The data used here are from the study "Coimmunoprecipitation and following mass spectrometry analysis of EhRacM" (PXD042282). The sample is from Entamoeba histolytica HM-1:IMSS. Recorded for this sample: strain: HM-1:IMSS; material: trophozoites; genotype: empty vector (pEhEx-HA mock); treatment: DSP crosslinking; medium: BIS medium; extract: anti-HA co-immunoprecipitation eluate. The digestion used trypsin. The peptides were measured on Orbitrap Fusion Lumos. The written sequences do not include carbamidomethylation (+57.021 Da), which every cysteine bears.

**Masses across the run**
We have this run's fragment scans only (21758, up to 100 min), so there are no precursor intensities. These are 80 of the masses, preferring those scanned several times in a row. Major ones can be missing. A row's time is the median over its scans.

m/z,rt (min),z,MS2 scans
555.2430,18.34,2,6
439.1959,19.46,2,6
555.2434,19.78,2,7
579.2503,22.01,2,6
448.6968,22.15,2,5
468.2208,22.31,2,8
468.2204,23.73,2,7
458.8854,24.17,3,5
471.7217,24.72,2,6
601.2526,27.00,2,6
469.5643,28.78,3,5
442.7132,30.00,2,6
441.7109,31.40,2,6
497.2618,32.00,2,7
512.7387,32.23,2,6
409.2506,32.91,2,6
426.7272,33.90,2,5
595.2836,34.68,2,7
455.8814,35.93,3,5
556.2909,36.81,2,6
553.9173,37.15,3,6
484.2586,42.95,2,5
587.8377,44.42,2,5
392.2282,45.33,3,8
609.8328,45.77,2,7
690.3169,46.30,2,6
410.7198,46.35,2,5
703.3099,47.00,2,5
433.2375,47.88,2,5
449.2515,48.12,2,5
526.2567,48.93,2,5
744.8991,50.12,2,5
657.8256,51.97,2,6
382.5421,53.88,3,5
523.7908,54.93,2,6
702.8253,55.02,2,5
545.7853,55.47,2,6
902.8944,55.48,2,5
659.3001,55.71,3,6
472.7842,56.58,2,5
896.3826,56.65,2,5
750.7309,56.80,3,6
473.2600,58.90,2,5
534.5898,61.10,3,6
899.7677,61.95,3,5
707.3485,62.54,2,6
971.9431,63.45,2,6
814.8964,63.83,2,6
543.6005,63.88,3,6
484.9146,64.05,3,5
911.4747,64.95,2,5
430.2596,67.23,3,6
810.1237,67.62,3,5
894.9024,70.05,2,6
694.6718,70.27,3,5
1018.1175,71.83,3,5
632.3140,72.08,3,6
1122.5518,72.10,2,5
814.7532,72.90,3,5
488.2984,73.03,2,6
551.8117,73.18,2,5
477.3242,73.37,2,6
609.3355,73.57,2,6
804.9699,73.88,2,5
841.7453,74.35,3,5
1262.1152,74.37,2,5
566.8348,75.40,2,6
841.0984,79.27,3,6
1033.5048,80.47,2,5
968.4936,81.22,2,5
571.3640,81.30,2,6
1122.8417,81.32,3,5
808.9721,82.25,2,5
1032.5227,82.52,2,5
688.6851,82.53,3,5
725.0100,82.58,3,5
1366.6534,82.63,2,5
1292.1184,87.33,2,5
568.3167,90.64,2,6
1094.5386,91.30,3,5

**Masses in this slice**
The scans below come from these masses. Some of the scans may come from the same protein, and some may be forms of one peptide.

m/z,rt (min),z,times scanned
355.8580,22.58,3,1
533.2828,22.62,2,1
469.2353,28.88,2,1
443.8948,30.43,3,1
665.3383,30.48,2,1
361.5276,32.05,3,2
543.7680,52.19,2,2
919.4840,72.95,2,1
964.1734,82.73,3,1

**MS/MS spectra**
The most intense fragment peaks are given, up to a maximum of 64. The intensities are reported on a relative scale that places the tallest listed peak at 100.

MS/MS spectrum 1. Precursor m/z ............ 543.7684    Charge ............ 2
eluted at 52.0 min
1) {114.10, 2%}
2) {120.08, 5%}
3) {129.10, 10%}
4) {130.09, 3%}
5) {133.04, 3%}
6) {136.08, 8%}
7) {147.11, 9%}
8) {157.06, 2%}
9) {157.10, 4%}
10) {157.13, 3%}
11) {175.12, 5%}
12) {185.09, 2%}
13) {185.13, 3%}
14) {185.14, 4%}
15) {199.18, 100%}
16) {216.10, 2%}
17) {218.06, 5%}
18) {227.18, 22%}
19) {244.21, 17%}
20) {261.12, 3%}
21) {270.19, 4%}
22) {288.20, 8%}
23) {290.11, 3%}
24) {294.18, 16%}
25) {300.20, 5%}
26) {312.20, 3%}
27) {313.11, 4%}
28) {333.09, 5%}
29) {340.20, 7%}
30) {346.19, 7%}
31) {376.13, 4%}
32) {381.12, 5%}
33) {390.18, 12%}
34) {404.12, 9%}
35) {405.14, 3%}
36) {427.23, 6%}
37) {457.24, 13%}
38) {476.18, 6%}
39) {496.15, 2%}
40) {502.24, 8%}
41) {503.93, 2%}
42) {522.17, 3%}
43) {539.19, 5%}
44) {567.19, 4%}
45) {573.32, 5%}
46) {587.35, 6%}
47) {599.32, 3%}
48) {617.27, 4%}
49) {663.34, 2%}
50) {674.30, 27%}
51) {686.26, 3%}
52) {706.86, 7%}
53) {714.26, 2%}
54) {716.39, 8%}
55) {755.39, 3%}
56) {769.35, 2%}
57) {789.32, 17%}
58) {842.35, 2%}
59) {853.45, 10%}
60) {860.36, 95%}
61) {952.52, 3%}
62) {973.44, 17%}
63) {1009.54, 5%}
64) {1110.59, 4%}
Peptide: IIADGCYFK
Confidence in the match: 0.99
From: Ribosomal protein L10, putative (EHI_044810, C4LTA0)
Fragment ions: Imm-F (120.08); y1-H2O (129.10); y1-NH3 (130.09); Imm-C(cam) (133.04); Imm-Y (136.08); y1 (147.11); internal IA-CO (157.13); internal IA (185.13); a2 (199.18); internal GC (218.06); b2 (227.18); y2 (294.18); internal DGC (333.09); internal GCY (381.12); internal ADGC (404.12); y3 (457.24); internal DGCY (496.15); y4 (617.27); y5 (674.30); y6 (789.32); y7-H2O (842.35); y7 (860.36); y8 (973.44)

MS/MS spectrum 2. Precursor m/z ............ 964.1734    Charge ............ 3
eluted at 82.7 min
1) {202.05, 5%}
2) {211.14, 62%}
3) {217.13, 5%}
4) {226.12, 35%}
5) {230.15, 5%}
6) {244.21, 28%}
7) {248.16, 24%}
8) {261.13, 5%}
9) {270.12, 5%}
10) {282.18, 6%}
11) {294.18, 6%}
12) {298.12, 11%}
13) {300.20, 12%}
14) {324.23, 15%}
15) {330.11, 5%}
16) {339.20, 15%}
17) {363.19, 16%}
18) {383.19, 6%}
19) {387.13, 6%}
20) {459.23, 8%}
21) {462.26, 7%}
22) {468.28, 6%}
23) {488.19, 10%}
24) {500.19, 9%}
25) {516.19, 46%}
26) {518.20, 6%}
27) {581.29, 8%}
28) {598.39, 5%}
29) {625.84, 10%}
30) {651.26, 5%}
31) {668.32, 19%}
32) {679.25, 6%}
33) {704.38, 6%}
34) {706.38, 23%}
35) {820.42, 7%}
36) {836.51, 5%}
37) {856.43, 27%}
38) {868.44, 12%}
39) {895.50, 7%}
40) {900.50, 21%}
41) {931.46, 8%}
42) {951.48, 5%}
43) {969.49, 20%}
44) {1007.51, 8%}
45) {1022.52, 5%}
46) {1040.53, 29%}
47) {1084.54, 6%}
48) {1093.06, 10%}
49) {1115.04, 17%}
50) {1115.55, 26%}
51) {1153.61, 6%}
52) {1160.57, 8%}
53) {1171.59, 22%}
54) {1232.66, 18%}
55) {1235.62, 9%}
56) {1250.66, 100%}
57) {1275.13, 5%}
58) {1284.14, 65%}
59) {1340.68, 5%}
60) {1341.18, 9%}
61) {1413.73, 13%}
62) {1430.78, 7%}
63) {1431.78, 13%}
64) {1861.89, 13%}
Peptide: IPIPQISEIARPTQFDTYNPFVDTK
Confidence in the match: 0.90
From: SMP-LTD domain-containing protein (EHI_181210, C4M5Z3)
Fragment ions: b2 (211.14); y2-H2O (230.15); y2 (248.16); b3 (324.23); internal IPQ (339.20); y3 (363.19); internal PFVD (459.23); y4 (462.26); y6 (706.38); y7 (820.42); y22 3+ (856.43); y9 (1084.54); b19 2+ (1093.06); y19 2+ (1115.04); y19 2+ iso1 (1115.55); y20 2+ (1171.59); y21 2+ (1235.62); y22-H2O 2+ (1275.13); y22 2+ (1284.14); y23 2+ (1340.68); y23 2+ iso1 (1341.18)

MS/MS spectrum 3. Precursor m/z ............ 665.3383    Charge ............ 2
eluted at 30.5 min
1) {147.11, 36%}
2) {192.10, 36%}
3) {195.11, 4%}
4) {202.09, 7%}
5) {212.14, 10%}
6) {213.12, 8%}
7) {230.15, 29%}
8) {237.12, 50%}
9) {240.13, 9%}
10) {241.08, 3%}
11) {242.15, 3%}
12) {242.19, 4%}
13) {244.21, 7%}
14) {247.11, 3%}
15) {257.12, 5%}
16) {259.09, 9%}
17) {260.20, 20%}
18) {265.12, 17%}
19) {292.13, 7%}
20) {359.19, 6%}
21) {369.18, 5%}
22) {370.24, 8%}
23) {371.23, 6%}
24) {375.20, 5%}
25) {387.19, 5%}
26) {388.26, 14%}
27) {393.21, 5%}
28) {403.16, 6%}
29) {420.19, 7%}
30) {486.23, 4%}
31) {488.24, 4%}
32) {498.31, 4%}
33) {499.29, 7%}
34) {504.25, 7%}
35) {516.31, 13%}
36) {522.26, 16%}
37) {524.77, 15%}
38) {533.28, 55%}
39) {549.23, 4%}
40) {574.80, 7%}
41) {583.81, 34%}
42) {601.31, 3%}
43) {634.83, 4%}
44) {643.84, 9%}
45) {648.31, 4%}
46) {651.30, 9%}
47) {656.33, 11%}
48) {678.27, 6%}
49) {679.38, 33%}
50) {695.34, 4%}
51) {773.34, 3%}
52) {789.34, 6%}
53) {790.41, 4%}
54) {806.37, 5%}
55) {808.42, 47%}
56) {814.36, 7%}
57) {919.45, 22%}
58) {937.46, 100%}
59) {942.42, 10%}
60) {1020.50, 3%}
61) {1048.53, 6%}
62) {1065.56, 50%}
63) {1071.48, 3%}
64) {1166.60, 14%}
Peptide: YTKEEYQQLK
Confidence in the match: 0.99
From: Ribosomal protein L10, putative (EHI_044810, C4LTA0)
Fragment ions: y1 (147.11); internal TK-H2O (212.14); internal TK (230.15); a2 (237.12); internal EE-H2O (241.08); internal QL (242.15); y2-H2O (242.19); b2-H2O (247.11); internal QQ (257.12); internal EE (259.09); y2 (260.20); b2 (265.12); internal YQ (292.13); internal TKE (359.19); internal KEE-H2O (369.18); y3-H2O (370.24); y3-NH3 (371.23); b3-H2O (375.20); internal KEE (387.19); y3 (388.26); b3 (393.21); internal YQQ (420.19); internal TKEE (488.24); y4-H2O (498.31); y4-NH3 (499.29); b4-H2O (504.25); y4 (516.31); b4 (522.26); y8-NH3 2+ (524.77); y8 2+ (533.28); internal EYQQ (549.23); y9-H2O 2+ (574.80); y9 2+ (583.81); b5 (651.30); parent-H2O 2+ (656.33); y5 (679.38); y6-H2O (790.41); y6 (808.42); b6 (814.36); y7-H2O (919.45); y7 (937.46); b7 (942.42); y8-NH3 (1048.53); y8 (1065.56); y9 (1166.60)

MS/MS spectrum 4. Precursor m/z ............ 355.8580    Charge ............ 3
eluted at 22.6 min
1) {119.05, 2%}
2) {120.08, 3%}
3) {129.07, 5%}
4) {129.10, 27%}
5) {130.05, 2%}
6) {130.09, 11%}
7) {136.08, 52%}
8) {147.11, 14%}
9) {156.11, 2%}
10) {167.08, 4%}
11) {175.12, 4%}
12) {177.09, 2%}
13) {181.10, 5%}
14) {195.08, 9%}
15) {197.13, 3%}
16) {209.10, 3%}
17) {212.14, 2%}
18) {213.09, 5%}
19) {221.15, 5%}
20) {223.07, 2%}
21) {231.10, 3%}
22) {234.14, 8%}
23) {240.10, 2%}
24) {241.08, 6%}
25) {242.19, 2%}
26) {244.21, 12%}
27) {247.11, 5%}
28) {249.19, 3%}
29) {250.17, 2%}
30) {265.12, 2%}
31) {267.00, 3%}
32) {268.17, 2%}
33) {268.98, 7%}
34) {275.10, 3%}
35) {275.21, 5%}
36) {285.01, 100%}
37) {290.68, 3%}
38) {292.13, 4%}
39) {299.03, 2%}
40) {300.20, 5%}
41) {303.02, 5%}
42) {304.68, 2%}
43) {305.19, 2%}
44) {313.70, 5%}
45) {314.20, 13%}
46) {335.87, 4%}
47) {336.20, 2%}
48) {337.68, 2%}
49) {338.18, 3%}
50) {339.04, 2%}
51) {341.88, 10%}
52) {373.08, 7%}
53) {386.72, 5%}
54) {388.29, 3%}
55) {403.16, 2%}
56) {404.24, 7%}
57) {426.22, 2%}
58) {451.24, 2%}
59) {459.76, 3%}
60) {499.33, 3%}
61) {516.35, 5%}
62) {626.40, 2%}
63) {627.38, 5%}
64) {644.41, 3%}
Peptide: EEYQQLKK
Confidence in the match: 0.99
From: Ribosomal protein L10, putative (EHI_044810, C4LTA0)
Fragment ions: y1-H2O (129.10); y1-NH3 (130.09); Imm-Y (136.08); y1 (147.11); a2 (231.10); b2-H2O (241.08); y4-NH3 2+ (250.17); y2 (275.21); y5-NH3 2+ (314.20); y3 (388.29); y6 2+ (404.24); y7-H2O 2+ (459.76); y4-NH3 (499.33); y4 (516.35); y5-NH3 (627.38); y5 (644.41)

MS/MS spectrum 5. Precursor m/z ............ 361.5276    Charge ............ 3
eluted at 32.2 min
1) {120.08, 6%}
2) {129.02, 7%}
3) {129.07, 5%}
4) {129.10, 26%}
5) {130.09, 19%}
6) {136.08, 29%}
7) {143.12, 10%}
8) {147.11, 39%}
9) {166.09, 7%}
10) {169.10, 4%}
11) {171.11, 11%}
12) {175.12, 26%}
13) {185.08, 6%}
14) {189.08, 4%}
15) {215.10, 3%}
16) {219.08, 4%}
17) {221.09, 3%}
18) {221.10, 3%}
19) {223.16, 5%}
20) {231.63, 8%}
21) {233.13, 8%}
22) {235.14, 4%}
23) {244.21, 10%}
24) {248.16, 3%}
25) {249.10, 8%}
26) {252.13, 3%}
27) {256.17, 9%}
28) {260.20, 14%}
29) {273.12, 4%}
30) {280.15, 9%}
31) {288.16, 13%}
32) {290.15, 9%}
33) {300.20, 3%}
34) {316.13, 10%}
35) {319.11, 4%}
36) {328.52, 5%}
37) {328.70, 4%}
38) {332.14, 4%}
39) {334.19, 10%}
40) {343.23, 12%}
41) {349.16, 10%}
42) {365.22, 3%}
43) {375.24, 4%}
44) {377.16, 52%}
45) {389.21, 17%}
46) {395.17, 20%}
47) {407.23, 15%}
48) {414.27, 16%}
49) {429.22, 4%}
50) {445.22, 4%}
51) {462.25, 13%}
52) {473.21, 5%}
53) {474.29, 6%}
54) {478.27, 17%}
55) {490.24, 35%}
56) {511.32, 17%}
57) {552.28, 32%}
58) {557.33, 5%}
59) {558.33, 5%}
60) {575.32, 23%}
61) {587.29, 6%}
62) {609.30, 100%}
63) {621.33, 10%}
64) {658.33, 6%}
Peptide: EQHLPAM(ox)IK
Confidence in the match: 0.99
From: Ribosomal protein L10, putative (EHI_044810, C4LTA0)
Fragment ions: y1-H2O (129.10); y1-NH3 (130.09); y1 (147.11); b3-H2O 2+ (189.08); y5-CH4SO 2+ (256.17); y2 (260.20); y5 2+ (288.16); internal PAM(ox) (316.13); y3-CH4SO (343.23); b3-H2O (377.16); b3 (395.17); y3 (407.23); y4-CH4SO (414.27); internal LPAM(ox) (429.22); y4 (478.27); b4-H2O (490.24); y5-CH4SO (511.32); y5 (575.32); b5-H2O (587.29); b6-H2O (658.33)

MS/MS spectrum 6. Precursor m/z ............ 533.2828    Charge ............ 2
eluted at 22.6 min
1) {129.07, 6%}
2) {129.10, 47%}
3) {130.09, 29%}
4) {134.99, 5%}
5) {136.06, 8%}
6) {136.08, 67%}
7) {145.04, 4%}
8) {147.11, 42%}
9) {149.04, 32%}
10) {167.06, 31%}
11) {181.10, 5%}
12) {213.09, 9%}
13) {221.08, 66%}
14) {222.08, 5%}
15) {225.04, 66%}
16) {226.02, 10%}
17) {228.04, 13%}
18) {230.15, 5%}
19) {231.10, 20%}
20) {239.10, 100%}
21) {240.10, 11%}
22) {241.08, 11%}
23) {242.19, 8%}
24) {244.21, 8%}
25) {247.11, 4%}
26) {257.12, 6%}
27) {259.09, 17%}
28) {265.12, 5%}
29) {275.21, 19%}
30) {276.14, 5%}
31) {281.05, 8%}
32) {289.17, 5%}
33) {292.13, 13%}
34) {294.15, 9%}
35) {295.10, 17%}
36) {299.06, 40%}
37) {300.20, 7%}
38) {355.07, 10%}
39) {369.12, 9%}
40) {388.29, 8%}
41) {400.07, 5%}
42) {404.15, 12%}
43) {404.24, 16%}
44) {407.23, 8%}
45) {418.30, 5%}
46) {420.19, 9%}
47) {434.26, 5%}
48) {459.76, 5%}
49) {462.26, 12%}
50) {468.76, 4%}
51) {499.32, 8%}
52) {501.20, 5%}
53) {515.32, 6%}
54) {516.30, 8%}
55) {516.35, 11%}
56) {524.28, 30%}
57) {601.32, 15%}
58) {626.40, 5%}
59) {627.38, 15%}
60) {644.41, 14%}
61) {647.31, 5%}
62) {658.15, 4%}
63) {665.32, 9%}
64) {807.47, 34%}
The same neutral mass as scan 4, in a different charge state and at about the same time. Recurring here: scan 4's y1, y2, y3, y4, y5 and y6 2+.
Peptide: EEYQQLKK
Confidence in the match: 0.99
From: Ribosomal protein L10, putative (EHI_044810, C4LTA0)
Fragment ions: y1-H2O (129.10); y1-NH3 (130.09); Imm-Y (136.08); y1 (147.11); a2 (231.10); b2-H2O (241.08); b2 (259.09); y2 (275.21); y3 (388.29); b3-H2O (404.15); y6 2+ (404.24); internal YQQ (420.19); y7-H2O 2+ (459.76); y7 2+ (468.76); y4-NH3 (499.32); y4 (516.35); parent-H2O 2+ (524.28); y5-NH3 (627.38); y5 (644.41); y6 (807.47)

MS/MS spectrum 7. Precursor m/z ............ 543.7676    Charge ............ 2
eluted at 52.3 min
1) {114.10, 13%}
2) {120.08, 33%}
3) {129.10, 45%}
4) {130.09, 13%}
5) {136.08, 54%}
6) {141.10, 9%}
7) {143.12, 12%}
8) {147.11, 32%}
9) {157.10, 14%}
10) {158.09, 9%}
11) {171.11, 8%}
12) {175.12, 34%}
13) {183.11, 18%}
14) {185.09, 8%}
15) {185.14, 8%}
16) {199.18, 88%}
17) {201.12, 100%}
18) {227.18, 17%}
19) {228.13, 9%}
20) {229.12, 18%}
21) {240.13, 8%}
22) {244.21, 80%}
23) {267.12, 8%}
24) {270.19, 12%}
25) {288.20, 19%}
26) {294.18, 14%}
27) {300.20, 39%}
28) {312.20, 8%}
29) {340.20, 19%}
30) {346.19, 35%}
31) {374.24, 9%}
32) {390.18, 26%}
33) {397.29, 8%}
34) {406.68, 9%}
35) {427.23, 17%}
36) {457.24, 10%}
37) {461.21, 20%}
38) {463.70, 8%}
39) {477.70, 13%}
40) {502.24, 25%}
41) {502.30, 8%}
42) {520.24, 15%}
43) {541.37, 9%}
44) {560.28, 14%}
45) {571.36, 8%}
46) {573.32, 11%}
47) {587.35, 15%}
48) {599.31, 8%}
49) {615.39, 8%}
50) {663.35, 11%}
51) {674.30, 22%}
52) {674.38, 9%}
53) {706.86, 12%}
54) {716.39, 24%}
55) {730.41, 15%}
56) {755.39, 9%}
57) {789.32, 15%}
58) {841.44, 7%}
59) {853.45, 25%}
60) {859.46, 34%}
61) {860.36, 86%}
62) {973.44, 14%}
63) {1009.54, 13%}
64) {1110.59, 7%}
The same precursor as scan 1 and at about the same time. The peaks in common include that scan's b2, y1, y2, y3, y5, y6, y7 and y8.
Peptide: IIADGCYFK
Confidence in the match: 0.99
From: Ribosomal protein L10, putative (EHI_044810, C4LTA0)
Fragment ions: Imm-F (120.08); y1-H2O (129.10); y1-NH3 (130.09); Imm-Y (136.08); y1 (147.11); a2 (199.18); b2 (227.18); y2 (294.18); y3 (457.24); y5 (674.30); y6 (789.32); y7 (860.36); y8 (973.44)

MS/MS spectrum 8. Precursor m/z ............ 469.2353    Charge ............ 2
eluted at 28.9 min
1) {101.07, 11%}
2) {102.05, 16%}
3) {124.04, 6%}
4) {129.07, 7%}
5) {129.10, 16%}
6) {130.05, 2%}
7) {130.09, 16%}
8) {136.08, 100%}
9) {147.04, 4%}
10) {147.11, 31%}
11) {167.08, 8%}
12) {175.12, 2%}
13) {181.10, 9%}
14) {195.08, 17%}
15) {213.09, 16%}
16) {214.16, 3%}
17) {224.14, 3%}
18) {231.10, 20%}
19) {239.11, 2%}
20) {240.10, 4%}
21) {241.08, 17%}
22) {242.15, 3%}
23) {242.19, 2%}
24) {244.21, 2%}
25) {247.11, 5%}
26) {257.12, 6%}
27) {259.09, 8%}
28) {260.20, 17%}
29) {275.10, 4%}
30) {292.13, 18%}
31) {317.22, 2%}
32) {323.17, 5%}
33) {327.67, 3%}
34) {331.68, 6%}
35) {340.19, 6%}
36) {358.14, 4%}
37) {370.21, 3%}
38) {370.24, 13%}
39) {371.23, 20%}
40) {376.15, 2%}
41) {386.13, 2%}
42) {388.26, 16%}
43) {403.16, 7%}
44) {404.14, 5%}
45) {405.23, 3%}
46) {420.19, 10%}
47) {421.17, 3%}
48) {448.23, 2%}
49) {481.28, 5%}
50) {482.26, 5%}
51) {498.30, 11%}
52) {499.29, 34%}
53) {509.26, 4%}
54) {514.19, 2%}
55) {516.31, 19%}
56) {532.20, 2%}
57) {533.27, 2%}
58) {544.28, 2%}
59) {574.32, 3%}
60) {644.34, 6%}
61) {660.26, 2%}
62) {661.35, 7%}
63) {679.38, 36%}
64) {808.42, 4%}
Against scan 6, this peptide measures about 128.09 Da lighter. The peaks in common include scan 6's b2 and y1. Shifted by that mass, divided by the ion's charge: that scan's y3 to 260.20 (y2 here), y4 to 388.26 (y3 here), y5 to 516.31 (y4 here), y6 to 679.38 (y5 here), y6 2+ to 340.19 (y5 2+ here).
Peptide: EEYQQLK
Confidence in the match: 0.99
From: Ribosomal protein L10, putative (EHI_044810, C4LTA0)
Fragment ions: Imm-Q (101.07); a1 (102.05); y1-H2O (129.10); y1-NH3 (130.09); Imm-Y (136.08); y1 (147.11); internal QL-CO (214.16); a2 (231.10); b2-H2O (241.08); internal QL (242.15); y2-H2O (242.19); internal QQ (257.12); b2 (259.09); y2 (260.20); internal YQ (292.13); y5-NH3 2+ (331.68); y5 2+ (340.19); internal QQL (370.21); y3-H2O (370.24); y3-NH3 (371.23); y3 (388.26); internal EYQ-H2O (403.16); b3-H2O (404.14); internal YQQ (420.19); internal EYQ (421.17); y4-H2O (498.30); y4-NH3 (499.29); y4 (516.31); b4-H2O (532.20); internal YQQL (533.27); b5-H2O (660.26); y5 (679.38); y6 (808.42)

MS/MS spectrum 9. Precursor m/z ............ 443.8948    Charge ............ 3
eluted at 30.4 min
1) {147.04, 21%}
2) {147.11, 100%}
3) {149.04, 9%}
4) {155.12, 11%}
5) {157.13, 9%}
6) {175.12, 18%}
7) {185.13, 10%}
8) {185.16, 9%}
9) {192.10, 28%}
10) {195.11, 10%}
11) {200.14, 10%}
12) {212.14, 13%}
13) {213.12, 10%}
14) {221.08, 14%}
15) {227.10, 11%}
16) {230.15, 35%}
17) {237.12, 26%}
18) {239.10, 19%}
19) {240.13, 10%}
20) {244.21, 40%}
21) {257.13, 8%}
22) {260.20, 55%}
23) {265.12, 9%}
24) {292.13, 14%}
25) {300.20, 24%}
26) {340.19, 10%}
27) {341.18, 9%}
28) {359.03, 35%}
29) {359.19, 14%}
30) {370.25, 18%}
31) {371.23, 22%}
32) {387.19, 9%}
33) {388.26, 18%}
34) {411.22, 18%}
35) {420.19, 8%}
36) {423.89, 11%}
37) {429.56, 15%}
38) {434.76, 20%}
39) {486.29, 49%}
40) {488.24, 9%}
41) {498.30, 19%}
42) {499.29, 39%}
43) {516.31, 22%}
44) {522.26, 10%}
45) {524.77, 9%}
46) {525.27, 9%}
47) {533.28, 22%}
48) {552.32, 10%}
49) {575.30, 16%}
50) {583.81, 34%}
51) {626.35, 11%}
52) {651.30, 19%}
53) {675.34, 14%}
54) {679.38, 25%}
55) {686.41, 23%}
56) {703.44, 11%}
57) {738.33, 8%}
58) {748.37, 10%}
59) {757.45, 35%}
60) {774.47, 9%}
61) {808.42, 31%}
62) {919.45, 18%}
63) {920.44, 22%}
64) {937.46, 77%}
The same neutral mass as scan 3, at another charge and at about the same time. Recurring here: scan 3's y2, y3, y4, y5, y6, y7, y8 2+ and y9 2+.
Peptide: YTKEEYQQLK
Confidence in the match: 0.99
From: Ribosomal protein L10, putative (EHI_044810, C4LTA0)
Fragment ions: y1 (147.11); internal TK-H2O (212.14); internal TK (230.15); a2 (237.12); internal QQ (257.13); y2 (260.20); b2 (265.12); internal YQ (292.13); y5 2+ (340.19); internal TKE-H2O (341.18); internal TKE (359.19); y3-H2O (370.25); y3-NH3 (371.23); internal KEE (387.19); y3 (388.26); internal YQQ (420.19); internal TKEE (488.24); y4-H2O (498.30); y4-NH3 (499.29); y4 (516.31); b4 (522.26); y8-NH3 2+ (524.77); y8-NH3 2+ iso1 (525.27); y8 2+ (533.28); y9-NH3 2+ (575.30); y9 2+ (583.81); b5 (651.30); y5 (679.38); y6 (808.42); y7-H2O (919.45); y7-NH3 (920.44); y7 (937.46)

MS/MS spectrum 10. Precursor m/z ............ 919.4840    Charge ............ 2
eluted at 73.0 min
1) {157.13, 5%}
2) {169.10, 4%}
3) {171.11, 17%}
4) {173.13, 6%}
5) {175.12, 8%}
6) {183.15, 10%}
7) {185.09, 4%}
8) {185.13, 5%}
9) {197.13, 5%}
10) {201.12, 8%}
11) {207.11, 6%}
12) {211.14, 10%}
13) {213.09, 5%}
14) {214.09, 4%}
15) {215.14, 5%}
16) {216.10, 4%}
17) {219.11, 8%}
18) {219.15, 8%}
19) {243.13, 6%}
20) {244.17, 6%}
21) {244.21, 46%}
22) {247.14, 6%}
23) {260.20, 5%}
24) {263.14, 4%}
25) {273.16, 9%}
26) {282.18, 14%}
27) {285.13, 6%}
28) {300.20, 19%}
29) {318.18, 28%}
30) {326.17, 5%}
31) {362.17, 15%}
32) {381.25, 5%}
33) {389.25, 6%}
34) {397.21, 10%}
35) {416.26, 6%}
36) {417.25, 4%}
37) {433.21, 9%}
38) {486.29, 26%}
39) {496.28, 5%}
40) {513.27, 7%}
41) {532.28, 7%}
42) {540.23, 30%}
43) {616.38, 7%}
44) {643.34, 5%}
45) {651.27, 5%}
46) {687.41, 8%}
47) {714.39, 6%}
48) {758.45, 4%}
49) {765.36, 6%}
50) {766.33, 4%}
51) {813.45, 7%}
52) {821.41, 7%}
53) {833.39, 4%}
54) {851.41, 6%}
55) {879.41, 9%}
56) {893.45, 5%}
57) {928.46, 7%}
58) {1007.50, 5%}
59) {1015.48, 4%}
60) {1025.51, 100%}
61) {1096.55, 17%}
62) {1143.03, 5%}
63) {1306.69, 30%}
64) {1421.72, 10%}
Peptide: VAFVDPLAPPTEDPEIK
Confidence in the match: 0.99
From: TBC1 domain family member 5, putative (EHI_170310, B1N441)
Fragment ions: internal LA-CO (157.13); internal AP (169.10); b2 (171.11); internal PL-CO (183.15); internal DP-CO (185.09); internal LA (185.13); internal PL (211.14); internal DP (213.09); internal EI-CO (215.14); internal AF (219.11); internal FV-CO (219.15); internal EI (243.13); internal FV (247.14); y2 (260.20); internal PLA (282.18); b3 (318.18); internal DPL (326.17); internal FVD (362.17); a4 (389.25); internal DPLA (397.21); b4 (417.25); internal AFVD (433.21); y4 (486.29); y9 2+ (513.27); b5 (532.28); internal PPTED (540.23); b8 (813.45); y8 (928.46); y9-H2O (1007.50); y9 (1025.51); y10 (1096.55); y12 (1306.69); y13 (1421.72)

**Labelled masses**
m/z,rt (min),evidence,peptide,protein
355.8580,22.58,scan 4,EEYQQLKK,"Ribosomal protein L10, putative (C4LTA0)"
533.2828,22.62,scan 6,EEYQQLKK,"Ribosomal protein L10, putative (C4LTA0)"
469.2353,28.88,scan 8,EEYQQLK,"Ribosomal protein L10, putative (C4LTA0)"
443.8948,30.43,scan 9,YTKEEYQQLK,"Ribosomal protein L10, putative (C4LTA0)"
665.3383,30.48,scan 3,YTKEEYQQLK,"Ribosomal protein L10, putative (C4LTA0)"
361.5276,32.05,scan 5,EQHLPAM(ox)IK,"Ribosomal protein L10, putative (C4LTA0)"
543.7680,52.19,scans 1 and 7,IIADGCYFK,"Ribosomal protein L10, putative (C4LTA0)"
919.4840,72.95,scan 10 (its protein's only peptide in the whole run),VAFVDPLAPPTEDPEIK,"TBC1 domain family member 5, putative (B1N441) (rests on one peptide)"
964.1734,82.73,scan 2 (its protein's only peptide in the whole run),IPIPQISEIARPTQFDTYNPFVDTK,SMP-LTD domain-containing protein (C4M5Z3) (rests on one peptide)

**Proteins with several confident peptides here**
- Scans 1, 3, 4, 5, 6, 7, 8 and 9: 5 peptides of Ribosomal protein L10, putative (EHI_044810, C4LTA0). These scans cover residues 142-150, 176-186 and 190-198 of its 210 residues.